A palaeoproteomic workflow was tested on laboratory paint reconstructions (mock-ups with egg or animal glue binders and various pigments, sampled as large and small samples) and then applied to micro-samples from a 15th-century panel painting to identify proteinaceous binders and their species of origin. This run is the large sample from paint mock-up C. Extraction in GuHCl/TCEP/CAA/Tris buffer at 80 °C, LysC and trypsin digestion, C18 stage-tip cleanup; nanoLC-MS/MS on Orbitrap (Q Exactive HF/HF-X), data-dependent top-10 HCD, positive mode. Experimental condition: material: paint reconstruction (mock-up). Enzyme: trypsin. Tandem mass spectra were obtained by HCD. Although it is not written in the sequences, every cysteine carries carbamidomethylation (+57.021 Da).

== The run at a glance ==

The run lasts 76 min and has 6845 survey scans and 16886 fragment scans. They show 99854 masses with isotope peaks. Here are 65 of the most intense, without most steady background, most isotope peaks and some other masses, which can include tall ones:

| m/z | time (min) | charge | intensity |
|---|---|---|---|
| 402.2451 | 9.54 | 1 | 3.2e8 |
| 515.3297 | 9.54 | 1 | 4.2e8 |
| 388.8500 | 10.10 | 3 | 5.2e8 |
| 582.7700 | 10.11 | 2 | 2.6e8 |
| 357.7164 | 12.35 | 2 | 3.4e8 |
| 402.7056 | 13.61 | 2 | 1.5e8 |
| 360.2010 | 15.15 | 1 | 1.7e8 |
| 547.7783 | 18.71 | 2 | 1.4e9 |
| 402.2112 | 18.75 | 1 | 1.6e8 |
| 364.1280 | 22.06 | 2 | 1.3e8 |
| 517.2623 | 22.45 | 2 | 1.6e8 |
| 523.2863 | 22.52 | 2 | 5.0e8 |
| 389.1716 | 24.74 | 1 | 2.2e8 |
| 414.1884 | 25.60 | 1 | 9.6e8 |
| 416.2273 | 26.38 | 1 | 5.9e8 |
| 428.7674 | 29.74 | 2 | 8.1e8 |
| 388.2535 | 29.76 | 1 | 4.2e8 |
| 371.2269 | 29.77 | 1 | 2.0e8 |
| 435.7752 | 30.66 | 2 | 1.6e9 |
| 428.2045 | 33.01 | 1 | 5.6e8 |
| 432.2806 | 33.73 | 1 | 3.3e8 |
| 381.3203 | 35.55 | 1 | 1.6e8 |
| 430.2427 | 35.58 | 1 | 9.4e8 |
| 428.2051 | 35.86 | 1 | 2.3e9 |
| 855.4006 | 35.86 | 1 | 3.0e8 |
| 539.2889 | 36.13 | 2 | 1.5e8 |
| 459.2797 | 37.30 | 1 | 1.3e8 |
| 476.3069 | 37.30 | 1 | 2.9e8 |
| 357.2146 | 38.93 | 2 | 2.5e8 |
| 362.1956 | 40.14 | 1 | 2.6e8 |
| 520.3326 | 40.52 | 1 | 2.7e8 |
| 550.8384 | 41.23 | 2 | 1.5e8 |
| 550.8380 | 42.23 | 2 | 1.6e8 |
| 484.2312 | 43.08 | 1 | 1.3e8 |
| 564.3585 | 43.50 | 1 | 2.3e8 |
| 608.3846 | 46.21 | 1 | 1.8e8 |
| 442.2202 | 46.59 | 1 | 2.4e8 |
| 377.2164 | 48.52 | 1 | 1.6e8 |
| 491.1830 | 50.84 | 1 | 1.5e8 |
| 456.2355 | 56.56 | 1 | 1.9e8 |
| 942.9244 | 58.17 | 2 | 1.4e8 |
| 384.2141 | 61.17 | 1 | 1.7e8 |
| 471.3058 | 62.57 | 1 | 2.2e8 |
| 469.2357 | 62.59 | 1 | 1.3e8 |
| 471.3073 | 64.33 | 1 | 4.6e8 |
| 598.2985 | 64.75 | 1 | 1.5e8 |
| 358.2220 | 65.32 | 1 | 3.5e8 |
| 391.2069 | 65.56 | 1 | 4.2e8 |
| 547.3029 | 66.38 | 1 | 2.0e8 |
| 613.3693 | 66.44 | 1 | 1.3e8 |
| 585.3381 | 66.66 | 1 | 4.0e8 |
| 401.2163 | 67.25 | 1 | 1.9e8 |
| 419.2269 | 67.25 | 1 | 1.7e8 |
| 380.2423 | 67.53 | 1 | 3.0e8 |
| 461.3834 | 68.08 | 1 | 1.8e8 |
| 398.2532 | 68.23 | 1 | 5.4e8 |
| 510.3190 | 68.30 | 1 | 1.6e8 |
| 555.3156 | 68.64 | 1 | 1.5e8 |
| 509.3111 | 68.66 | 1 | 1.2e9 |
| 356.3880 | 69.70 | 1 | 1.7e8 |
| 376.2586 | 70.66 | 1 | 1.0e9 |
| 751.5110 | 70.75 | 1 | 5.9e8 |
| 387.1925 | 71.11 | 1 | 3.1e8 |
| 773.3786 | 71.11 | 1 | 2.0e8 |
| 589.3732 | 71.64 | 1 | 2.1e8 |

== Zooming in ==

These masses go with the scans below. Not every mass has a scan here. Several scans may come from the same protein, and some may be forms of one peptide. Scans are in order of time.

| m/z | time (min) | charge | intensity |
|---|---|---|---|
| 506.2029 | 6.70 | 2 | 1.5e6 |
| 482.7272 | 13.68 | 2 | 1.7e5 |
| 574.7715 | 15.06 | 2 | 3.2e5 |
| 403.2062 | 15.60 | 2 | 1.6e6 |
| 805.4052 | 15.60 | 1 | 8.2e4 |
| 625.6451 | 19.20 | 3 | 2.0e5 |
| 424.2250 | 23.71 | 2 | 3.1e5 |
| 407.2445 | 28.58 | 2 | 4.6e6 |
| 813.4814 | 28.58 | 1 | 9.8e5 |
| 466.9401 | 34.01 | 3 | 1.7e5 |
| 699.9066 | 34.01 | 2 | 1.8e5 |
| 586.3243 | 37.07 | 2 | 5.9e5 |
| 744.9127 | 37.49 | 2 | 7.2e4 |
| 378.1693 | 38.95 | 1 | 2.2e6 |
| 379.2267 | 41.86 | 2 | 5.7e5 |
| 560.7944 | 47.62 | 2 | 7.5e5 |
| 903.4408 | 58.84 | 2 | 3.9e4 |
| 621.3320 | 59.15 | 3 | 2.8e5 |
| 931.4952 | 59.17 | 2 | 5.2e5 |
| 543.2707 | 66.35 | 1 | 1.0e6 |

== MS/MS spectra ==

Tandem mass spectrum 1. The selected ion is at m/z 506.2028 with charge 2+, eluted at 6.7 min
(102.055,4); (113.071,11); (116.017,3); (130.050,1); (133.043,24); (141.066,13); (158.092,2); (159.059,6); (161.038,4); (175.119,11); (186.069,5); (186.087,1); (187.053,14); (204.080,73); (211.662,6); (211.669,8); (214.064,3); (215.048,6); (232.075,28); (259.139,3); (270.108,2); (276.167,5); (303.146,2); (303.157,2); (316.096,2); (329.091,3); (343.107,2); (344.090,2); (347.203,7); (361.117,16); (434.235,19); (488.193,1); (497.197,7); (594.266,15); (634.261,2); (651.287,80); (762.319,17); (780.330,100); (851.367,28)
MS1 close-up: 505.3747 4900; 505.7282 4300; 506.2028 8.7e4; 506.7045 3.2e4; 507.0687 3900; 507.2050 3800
Top candidate: CAEGCSATR (confident, 99%)
From: Vitellogenin 3 (VTG3, A0A8V0ZF17, Gallus gallus)
Interpreted peaks: 102.055 -> immonium E, 133.043 -> a_1+, 158.092 -> y_1-NH3+, 175.119 -> y_1+, 204.080 -> a_2+, 214.064 -> b_2-H2O+, 232.075 -> b_2+, 259.139 -> y_2-NH3+, 276.167 -> y_2+, 343.107 -> b_3-H2O+, 347.203 -> y_3+, 361.117 -> b_3+, 434.235 -> y_4+, 497.197 -> precursor-H2O++, 594.266 -> y_5+, 634.261 -> y_6-NH3+, 651.287 -> y_6+, 762.319 -> y_7-H2O+, 780.330 -> y_7+, 851.367 -> y_8+

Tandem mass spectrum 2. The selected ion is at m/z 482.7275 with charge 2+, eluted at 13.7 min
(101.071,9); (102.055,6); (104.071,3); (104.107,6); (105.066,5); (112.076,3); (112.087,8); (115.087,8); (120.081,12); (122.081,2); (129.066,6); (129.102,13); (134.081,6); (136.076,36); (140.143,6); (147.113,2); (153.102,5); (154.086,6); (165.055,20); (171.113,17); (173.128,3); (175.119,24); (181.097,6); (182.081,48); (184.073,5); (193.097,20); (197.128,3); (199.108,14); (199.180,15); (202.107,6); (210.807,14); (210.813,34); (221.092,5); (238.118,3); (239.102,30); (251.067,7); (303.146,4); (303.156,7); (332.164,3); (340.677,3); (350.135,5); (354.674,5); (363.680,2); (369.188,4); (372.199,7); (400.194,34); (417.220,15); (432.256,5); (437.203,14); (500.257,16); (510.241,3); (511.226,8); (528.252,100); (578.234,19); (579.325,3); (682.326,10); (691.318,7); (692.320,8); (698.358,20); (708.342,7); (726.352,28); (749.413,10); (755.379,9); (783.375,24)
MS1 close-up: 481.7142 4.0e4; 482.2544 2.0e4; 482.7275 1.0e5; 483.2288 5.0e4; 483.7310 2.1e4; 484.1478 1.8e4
Top candidate: RNEQPTGY (probable, 90%)
From: Vitellogenin 3 (VTG3, A0A8V0ZF17, Gallus gallus)
Interpreted peaks: 101.071 -> immonium Q, 102.055 -> immonium E, 112.087 -> immonium R-NH3, 136.076 -> immonium Y, 171.113 -> internal PT-CO, 181.097 -> internal PT-H2O, 182.081 -> y_1+, 199.108 -> internal PT, 221.092 -> y_2-H2O+, 239.102 -> y_2+, 354.674 -> b_6-H2O++, 363.680 -> b_6++, 372.199 -> a_3+, 400.194 -> b_3+, 437.203 -> y_4+, 500.257 -> a_4+, 510.241 -> b_4-H2O+, 511.226 -> b_4-NH3+, 528.252 -> b_4+, 698.358 -> a_6+, 708.342 -> b_6-H2O+, 726.352 -> b_6+, 755.379 -> a_7+, 783.375 -> b_7+

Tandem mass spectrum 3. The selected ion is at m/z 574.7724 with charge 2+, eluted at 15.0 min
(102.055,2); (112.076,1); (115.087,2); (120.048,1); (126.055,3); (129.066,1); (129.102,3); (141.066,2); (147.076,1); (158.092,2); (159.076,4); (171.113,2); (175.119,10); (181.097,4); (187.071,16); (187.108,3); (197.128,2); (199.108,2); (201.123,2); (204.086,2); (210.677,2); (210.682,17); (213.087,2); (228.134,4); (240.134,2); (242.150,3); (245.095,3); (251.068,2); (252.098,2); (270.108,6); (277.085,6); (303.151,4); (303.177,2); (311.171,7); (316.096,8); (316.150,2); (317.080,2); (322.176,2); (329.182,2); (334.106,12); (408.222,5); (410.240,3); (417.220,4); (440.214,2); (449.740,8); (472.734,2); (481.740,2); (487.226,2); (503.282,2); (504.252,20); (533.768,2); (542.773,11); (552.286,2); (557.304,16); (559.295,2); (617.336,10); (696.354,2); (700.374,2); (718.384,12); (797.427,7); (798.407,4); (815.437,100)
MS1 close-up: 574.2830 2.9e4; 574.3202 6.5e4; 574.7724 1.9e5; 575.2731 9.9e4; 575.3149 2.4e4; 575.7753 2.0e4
Top candidate: GEM(ox)PTISNQR (confident, 99%)
From: Vitellogenin 3 (VTG3, A0A8V0ZF17, Gallus gallus)
Interpreted peaks: 102.055 -> immonium E, 158.092 -> y_1-NH3+, 159.076 -> a_2+, 171.113 -> internal PT-CO, 175.119 -> y_1+, 181.097 -> internal PT-H2O, 187.071 -> b_2+, 199.108 -> internal PT, 201.123 -> internal IS, 245.095 -> internal M(ox)P, 270.108 -> b_3-CH4SO+, 277.085 -> internal EM(ox), 303.177 -> y_2+, 316.096 -> b_3-H2O+, 334.106 -> b_3+, 408.222 -> y_7++, 417.220 -> y_3+, 449.740 -> y_8-CH4SO++, 472.734 -> y_8-H2O++, 481.740 -> y_8++, 487.226 -> y_4-NH3+, 504.252 -> y_4+, 542.773 -> precursor-CH4SO++, 617.336 -> y_5+, 700.374 -> y_6-H2O+, 718.384 -> y_6+, 797.427 -> y_7-H2O+, 798.407 -> y_7-NH3+, 815.437 -> y_7+

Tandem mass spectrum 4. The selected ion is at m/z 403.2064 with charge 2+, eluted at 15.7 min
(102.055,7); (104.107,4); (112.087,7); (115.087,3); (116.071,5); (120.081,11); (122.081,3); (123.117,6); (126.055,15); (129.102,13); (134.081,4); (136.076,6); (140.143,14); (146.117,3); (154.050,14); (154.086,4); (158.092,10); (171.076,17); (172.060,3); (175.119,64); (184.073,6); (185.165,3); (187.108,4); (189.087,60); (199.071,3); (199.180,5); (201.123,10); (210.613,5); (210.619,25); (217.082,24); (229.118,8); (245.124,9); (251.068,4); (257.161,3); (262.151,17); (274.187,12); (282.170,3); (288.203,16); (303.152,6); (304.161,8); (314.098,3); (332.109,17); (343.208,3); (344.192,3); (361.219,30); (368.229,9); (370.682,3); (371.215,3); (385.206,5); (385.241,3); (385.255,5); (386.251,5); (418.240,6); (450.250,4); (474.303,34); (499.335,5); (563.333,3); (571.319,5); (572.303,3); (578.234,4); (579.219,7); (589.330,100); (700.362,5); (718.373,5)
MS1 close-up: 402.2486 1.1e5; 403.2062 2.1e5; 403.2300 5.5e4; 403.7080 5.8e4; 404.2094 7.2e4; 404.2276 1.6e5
Top candidate: SEDLVSR (confident, 99%)
From: Vitellogenin 3 (VTG3, A0A8V0ZF17, Gallus gallus)
Interpreted peaks: 102.055 -> immonium E, 112.087 -> immonium R-NH3, 158.092 -> y_1-NH3+, 175.119 -> y_1+, 187.108 -> internal VS, 189.087 -> a_2+, 199.071 -> b_2-H2O+, 201.123 -> internal DL-CO, 217.082 -> b_2+, 229.118 -> internal DL, 245.124 -> y_2-NH3+, 262.151 -> y_2+, 314.098 -> b_3-H2O+, 332.109 -> b_3+, 343.208 -> y_3-H2O+, 344.192 -> y_3-NH3+, 361.219 -> y_3+, 474.303 -> y_4+, 571.319 -> y_5-H2O+, 572.303 -> y_5-NH3+, 589.330 -> y_5+, 700.362 -> y_6-H2O+, 718.373 -> y_6+

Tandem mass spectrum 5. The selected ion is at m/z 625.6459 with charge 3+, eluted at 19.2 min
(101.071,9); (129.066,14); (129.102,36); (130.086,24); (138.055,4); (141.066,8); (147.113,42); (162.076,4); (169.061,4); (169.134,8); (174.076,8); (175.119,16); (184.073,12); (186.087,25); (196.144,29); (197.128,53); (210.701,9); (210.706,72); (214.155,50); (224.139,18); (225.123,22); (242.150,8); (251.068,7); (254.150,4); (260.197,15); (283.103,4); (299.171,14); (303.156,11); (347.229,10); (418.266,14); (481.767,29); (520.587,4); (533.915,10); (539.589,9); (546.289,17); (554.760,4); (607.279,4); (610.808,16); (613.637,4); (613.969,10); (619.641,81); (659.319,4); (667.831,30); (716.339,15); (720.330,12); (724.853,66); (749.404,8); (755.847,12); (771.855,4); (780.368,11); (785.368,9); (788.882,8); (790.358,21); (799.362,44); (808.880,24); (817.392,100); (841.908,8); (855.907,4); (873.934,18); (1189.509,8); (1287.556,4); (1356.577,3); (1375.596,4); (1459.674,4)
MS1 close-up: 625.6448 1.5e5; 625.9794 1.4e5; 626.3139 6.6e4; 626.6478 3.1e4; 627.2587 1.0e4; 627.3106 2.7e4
Top candidate: QLGQNNEEGRTTEASIK (confident, 99%)
From: Vitellogenin 3 (VTG3, A0A8V0ZF17, Gallus gallus)
Interpreted peaks: 101.071 -> a_1+, 129.102 -> y_1-H2O+, 130.086 -> y_1-NH3+, 147.113 -> y_1+, 186.087 -> internal GQ, 214.155 -> a_2+, 224.139 -> b_2-H2O+, 225.123 -> b_2-NH3+, 242.150 -> b_2+, 260.197 -> y_2+, 299.171 -> b_3+, 347.229 -> y_3+, 418.266 -> y_4+, 481.767 -> y_9++, 546.289 -> y_10++, 554.760 -> b_10-H2O++, 610.808 -> y_11++, 619.641 -> precursor-H2O+++, 659.319 -> y_12-NH3++, 667.831 -> y_12++, 716.339 -> y_13-NH3++, 720.330 -> b_13-H2O++, 724.853 -> y_13++, 749.404 -> y_7+, 755.847 -> b_14-H2O++, 780.368 -> y_14-NH3++, 788.882 -> y_14++, 799.362 -> b_15-H2O++, 808.880 -> y_15-NH3++, 817.392 -> y_15++, 855.907 -> b_16-H2O++, 873.934 -> y_16++

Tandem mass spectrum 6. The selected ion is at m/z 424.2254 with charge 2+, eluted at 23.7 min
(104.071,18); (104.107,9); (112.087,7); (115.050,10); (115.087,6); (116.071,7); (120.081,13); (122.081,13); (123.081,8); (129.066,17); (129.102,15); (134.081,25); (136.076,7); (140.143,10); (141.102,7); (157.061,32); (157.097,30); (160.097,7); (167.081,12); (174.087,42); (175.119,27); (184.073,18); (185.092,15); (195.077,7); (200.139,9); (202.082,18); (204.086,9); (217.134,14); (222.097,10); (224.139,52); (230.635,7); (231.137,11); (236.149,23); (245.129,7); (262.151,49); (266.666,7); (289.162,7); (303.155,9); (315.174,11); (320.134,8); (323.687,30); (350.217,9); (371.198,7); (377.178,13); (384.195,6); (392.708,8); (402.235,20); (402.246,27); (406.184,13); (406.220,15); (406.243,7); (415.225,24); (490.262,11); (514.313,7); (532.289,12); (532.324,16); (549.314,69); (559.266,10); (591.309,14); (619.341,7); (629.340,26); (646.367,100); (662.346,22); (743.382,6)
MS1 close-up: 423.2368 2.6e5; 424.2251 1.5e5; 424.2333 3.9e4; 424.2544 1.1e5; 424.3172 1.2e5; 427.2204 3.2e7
Top candidate: NSPFLRN (probable, 95%)
From: Vitellogenin 3 (VTG3, A0A8V0ZF17, Gallus gallus)
Interpreted peaks: 112.087 -> immonium R-NH3, 115.050 -> y_1-H2O+, 120.081 -> immonium F, 174.087 -> a_2+, 184.073 -> b_2-H2O+, 202.082 -> b_2+, 289.162 -> y_2+, 315.174 -> y_5-NH3++, 323.687 -> y_5++, 402.246 -> y_3+, 514.313 -> internal PFLR, 532.289 -> y_4-NH3+, 549.314 -> y_4+, 629.340 -> y_5-NH3+, 646.367 -> y_5+

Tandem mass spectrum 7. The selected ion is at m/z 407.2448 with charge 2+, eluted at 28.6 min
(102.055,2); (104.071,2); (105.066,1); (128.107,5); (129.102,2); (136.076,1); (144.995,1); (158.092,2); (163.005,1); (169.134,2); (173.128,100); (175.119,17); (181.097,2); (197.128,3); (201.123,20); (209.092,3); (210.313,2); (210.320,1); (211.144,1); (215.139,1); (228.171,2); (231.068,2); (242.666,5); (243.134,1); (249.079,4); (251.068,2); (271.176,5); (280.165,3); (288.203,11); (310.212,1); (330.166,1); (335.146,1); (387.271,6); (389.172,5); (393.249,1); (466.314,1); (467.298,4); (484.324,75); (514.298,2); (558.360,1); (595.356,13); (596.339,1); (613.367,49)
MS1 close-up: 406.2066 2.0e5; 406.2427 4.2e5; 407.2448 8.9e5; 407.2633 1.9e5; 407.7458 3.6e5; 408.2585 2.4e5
Top candidate: SIEPVLR (confident, 99%)
From: Vitellogenin 3 (VTG3, A0A8V0ZF17, Gallus gallus)
Interpreted peaks: 102.055 -> immonium E, 158.092 -> y_1-NH3+, 169.134 -> internal PV-CO, 173.128 -> a_2+, 175.119 -> y_1+, 197.128 -> internal PV, 201.123 -> b_2+, 215.139 -> internal IE-CO, 242.666 -> y_4++, 243.134 -> internal IE, 271.176 -> y_2-NH3+, 288.203 -> y_2+, 310.212 -> internal PVL, 330.166 -> b_3+, 387.271 -> y_3+, 466.314 -> y_4-H2O+, 467.298 -> y_4-NH3+, 484.324 -> y_4+, 595.356 -> y_5-H2O+, 596.339 -> y_5-NH3+, 613.367 -> y_5+

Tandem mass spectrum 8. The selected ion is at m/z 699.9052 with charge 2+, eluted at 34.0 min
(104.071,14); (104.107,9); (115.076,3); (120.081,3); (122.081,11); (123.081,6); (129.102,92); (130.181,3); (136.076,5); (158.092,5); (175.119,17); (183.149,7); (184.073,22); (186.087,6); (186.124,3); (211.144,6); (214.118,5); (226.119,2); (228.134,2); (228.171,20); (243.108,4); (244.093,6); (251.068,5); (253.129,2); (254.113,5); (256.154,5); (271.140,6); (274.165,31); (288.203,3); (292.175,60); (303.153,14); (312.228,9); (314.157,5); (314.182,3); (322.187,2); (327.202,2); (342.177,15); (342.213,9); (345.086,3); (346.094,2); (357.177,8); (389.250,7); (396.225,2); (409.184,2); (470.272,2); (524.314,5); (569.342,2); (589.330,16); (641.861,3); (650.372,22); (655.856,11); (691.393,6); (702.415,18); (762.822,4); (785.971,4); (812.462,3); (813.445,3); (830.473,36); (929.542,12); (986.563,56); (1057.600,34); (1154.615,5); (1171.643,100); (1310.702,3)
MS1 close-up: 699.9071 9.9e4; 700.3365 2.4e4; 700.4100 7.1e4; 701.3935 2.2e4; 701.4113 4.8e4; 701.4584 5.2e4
Top candidate: VKNAGVQLAETLR (confident, 99%)
From: Vitellogenin 3 (VTG3, A0A8V0ZF17, Gallus gallus)
Interpreted peaks: 158.092 -> y_1-NH3+, 175.119 -> y_1+, 186.087 -> internal NA, 211.144 -> b_2-NH3+, 228.134 -> internal VQ, 228.171 -> b_2+, 243.108 -> internal NAG, 288.203 -> y_2+, 314.182 -> internal KNA, 342.177 -> internal NAGV, 342.213 -> b_3+, 389.250 -> y_3+, 396.225 -> b_4-NH3+, 470.272 -> b_5+, 569.342 -> b_6+, 589.330 -> y_5+, 641.861 -> y_12-NH3++, 650.372 -> y_12++, 691.393 -> precursor-NH3++, 702.415 -> y_6+, 812.462 -> y_7-H2O+, 813.445 -> y_7-NH3+, 830.473 -> y_7+, 929.542 -> y_8+, 986.563 -> y_9+, 1057.600 -> y_10+, 1154.615 -> y_11-NH3+, 1171.643 -> y_11+

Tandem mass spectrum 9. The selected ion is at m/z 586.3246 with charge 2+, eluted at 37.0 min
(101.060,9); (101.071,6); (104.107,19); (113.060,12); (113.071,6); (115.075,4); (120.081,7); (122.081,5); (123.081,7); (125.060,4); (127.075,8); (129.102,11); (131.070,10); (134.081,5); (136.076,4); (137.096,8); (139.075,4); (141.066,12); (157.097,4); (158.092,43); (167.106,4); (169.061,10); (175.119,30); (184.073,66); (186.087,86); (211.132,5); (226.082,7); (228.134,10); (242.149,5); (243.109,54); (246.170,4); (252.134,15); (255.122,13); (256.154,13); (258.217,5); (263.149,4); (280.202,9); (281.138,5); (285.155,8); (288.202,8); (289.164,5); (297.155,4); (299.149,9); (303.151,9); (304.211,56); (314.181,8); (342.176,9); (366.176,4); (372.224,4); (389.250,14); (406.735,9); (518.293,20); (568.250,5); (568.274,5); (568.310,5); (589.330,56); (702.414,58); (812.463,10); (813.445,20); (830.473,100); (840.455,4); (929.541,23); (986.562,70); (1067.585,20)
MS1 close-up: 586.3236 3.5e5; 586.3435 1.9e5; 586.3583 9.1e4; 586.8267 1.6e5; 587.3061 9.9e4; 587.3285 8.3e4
Relative to scan 8, this peptide measures about 227.16 Da lighter. The peaks in common include scan 8's y_1+, y_2+, y_3+, y_5+, y_6+, y_7+, y_8+ and y_9+. Moved by the same mass: scan 8's b_5+ to 243.109 (b_3+ here), b_6+ to 342.176 (b_4+ here).
Top candidate: NAGVQLAETLR (confident, 99%)
From: Vitellogenin 3 (VTG3, A0A8V0ZF17, Gallus gallus)
Interpreted peaks: 101.071 -> immonium Q, 129.102 -> internal GV-CO, 157.097 -> internal GV, 158.092 -> a_2+, 169.061 -> b_2-NH3+, 175.119 -> y_1+, 186.087 -> b_2+, 226.082 -> b_3-NH3+, 228.134 -> internal VQ, 242.149 -> internal QL, 243.109 -> b_3+, 285.155 -> internal GVQ, 288.202 -> y_2+, 314.181 -> a_4+, 342.176 -> b_4+, 372.224 -> y_3-NH3+, 389.250 -> y_3+, 406.735 -> y_7-H2O++, 518.293 -> y_4+, 589.330 -> y_5+, 702.414 -> y_6+, 812.463 -> y_7-H2O+, 813.445 -> y_7-NH3+, 830.473 -> y_7+, 929.541 -> y_8+, 986.562 -> y_9+

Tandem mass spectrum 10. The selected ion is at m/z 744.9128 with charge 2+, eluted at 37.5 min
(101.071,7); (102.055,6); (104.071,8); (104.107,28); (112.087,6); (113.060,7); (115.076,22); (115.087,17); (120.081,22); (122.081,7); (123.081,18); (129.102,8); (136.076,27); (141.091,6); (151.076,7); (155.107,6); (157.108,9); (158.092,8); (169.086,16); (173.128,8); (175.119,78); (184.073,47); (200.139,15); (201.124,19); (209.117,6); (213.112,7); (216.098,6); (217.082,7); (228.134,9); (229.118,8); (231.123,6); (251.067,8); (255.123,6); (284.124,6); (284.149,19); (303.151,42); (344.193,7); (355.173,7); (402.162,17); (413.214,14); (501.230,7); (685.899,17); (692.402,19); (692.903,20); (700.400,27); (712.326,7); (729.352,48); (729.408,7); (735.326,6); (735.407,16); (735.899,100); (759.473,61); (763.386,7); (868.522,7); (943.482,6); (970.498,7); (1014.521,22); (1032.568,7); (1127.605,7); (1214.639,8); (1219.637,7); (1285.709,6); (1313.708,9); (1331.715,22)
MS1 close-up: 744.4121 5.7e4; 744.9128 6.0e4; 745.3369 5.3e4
Top candidate: RLGESADLTAISVR with an M+1 precursor (confident, 99%)
From: Vitellogenin 3 (VTG3, A0A8V0ZF17, Gallus gallus)
Interpreted peaks: 102.055 -> immonium E, 112.087 -> immonium R-NH3, 157.108 -> y_1-H2O+, 158.092 -> y_1-NH3+, 173.128 -> internal IS-CO, 175.119 -> y_1+, 201.124 -> internal IS, 217.082 -> internal ES, 229.118 -> internal DL, 344.193 -> y_3-NH3+, 712.326 -> b_7-NH3+, 729.352 -> b_7+, 735.407 -> precursor-H2O++, 735.899 -> precursor-NH3++, 759.473 -> y_7+, 943.482 -> b_9+, 1014.521 -> b_10+, 1032.568 -> y_10+, 1127.605 -> b_11+, 1214.639 -> b_12+, 1285.709 -> a_13+, 1313.708 -> b_13+, 1331.715 -> y_13+

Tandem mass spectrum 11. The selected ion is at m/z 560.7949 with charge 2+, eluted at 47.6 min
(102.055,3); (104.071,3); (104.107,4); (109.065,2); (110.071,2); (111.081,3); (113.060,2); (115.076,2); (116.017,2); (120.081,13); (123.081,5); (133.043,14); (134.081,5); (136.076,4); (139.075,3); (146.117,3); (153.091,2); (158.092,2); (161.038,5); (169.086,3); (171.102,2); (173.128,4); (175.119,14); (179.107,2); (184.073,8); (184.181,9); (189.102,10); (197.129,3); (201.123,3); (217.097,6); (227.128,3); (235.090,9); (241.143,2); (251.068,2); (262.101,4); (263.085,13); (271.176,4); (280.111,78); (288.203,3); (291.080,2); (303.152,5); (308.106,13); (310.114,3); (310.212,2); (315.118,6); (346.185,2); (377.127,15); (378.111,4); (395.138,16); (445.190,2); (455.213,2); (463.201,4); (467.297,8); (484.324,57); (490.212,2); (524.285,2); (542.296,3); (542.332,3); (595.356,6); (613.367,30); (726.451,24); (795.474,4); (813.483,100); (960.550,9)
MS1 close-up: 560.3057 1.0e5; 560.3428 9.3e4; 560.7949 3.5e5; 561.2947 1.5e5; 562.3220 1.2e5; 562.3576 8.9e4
Against scan 7, this peptide measures about 307.10 Da heavier. Shared peaks include scan 7's y_1+, y_2+, y_4+ and y_5+.
Top candidate: CFSIEPVLR (confident, 99%)
From: Vitellogenin 3 (VTG3, A0A8V0ZF17, Gallus gallus)
Interpreted peaks: 102.055 -> immonium E, 120.081 -> immonium F, 133.043 -> a_1+, 158.092 -> y_1-NH3+, 173.128 -> internal SI-CO, 175.119 -> y_1+, 197.129 -> internal PV, 201.123 -> internal SI, 271.176 -> y_2-NH3+, 280.111 -> a_2+, 288.203 -> y_2+, 308.106 -> b_2+, 310.212 -> internal PVL, 377.127 -> b_3-H2O+, 395.138 -> b_3+, 467.297 -> y_4-NH3+, 484.324 -> y_4+, 490.212 -> b_4-H2O+, 595.356 -> y_5-H2O+, 613.367 -> y_5+, 726.451 -> y_6+, 795.474 -> y_7-H2O+, 813.483 -> y_7+, 960.550 -> y_8+

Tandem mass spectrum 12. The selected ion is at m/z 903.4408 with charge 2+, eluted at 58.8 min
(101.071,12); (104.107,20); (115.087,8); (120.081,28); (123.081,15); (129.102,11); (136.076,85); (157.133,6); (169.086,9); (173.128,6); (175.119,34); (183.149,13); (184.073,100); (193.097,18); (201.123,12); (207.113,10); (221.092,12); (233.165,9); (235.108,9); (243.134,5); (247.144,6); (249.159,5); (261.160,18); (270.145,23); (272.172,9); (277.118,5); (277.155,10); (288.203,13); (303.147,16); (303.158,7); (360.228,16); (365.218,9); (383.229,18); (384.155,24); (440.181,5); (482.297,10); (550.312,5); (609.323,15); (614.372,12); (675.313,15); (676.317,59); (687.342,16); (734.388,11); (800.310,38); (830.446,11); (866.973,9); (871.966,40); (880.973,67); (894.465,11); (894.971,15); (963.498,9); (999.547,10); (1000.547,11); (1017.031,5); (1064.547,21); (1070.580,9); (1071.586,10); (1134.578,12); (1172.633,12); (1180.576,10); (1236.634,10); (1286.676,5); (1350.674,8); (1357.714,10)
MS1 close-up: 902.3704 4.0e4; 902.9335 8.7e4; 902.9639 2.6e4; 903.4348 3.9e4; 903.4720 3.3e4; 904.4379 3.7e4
Top candidate: GYYANTATDIVEM(ox)ALR with an M+2 precursor (unlikely, 30%) or another sequence or form (likely, 70%)
From: Vitellogenin 3 (VTG3, A0A8V0ZF17, Gallus gallus), if the peptide is right
Interpreted peaks: 136.076 -> immonium Y, 175.119 -> y_1+, 193.097 -> a_2+, 221.092 -> b_2+, 288.203 -> y_2+, 384.155 -> b_3+, 734.388 -> y_6+, 830.446 -> y_7-NH3+, 999.547 -> y_9-CH4SO+, 1000.547 -> y_9-CH4SO+ isotope, 1070.580 -> y_10-CH4SO+, 1071.586 -> y_10-CH4SO+ isotope, 1134.578 -> y_10+

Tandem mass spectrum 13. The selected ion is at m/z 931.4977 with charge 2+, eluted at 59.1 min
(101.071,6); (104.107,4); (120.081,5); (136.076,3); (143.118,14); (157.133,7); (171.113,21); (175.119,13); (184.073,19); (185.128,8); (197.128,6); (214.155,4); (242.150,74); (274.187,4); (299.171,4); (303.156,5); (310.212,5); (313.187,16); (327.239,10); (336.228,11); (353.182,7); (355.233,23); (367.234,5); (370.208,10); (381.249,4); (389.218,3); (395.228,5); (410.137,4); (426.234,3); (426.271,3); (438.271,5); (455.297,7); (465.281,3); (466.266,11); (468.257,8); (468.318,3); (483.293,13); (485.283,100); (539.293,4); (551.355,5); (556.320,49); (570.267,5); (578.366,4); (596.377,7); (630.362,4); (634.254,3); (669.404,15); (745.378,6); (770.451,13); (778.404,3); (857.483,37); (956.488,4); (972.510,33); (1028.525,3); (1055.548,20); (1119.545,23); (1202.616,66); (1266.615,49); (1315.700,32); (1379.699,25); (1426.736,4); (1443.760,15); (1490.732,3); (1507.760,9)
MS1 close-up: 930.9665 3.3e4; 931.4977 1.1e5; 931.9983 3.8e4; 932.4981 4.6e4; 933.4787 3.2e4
Top candidate: GIALQIFM(ox)DSTLAPNVR (confident, 99%)
From: Vitellogenin 3 (VTG3, A0A8V0ZF17, Gallus gallus)
Interpreted peaks: 101.071 -> immonium Q, 120.081 -> immonium F, 143.118 -> a_2+, 157.133 -> internal IA-CO, 171.113 -> b_2+, 175.119 -> y_1+, 185.128 -> internal IA, 214.155 -> a_3+, 242.150 -> b_3+, 274.187 -> y_2+, 313.187 -> internal ALQ, 327.239 -> a_4+, 355.233 -> b_4+, 389.218 -> internal QIF, 410.137 -> internal FM(ox)D, 426.271 -> internal IALQ, 455.297 -> a_5+, 465.281 -> b_5-H2O+, 466.266 -> b_5-NH3+, 468.257 -> y_4-NH3+, 483.293 -> b_5+, 485.283 -> y_4+, 539.293 -> y_5-NH3+, 556.320 -> y_5+, 578.366 -> b_6-H2O+, 596.377 -> b_6+, 669.404 -> y_6+, 745.378 -> y_13-H2O++, 770.451 -> y_7+, 857.483 -> y_8+, 972.510 -> y_9+, 1055.548 -> y_10-CH4SO+, 1119.545 -> y_10+, 1202.616 -> y_11-CH4SO+, 1266.615 -> y_11+, 1315.700 -> y_12-CH4SO+, 1379.699 -> y_12+, 1443.760 -> y_13-CH4SO+, 1490.732 -> y_13-NH3+, 1507.760 -> y_13+

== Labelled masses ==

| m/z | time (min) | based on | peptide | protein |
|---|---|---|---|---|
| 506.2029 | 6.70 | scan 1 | CAEGCSATR | VTG3 |
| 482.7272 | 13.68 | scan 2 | RNEQPTGY | VTG3 |
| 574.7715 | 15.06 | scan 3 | GEM(ox)PTISNQR | VTG3 |
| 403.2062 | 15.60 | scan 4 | SEDLVSR | VTG3 |
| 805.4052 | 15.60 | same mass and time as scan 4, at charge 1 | SEDLVSR | VTG3 |
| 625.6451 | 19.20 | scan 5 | QLGQNNEEGRTTEASIK | VTG3 |
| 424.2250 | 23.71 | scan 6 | NSPFLRN | VTG3 |
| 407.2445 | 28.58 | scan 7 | SIEPVLR | VTG3 |
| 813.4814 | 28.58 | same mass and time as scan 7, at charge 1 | SIEPVLR | VTG3 |
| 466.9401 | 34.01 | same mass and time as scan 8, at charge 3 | VKNAGVQLAETLR | VTG3 |
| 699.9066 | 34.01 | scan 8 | VKNAGVQLAETLR | VTG3 |
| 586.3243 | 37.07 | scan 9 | NAGVQLAETLR | VTG3 |
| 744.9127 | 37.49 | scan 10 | RLGESADLTAISVR with an M+1 precursor | VTG3 |
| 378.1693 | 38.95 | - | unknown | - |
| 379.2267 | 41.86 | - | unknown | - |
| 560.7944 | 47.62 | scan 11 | CFSIEPVLR | VTG3 |
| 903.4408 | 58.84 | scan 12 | GYYANTATDIVEM(ox)ALR with an M+2 precursor (only a guess) | VTG3, if the peptide is right |
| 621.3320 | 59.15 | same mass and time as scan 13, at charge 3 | GIALQIFM(ox)DSTLAPNVR | VTG3 |
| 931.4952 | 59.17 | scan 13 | GIALQIFM(ox)DSTLAPNVR | VTG3 |
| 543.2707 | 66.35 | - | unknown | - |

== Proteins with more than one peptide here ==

- Scans 1, 2, 3, 4, 5, 6, 7, 8, 9, 10, 11 and 13: 12 peptides of Vitellogenin 3 (VTG3, A0A8V0ZF17, Gallus gallus). These scans cover residues 305-334, 537-553, 928-937, 1003-1009, 1231-1238, 1466-1479, 1621-1638 and 1668-1674 of its 1690 residues. Scan 12 may belong here too.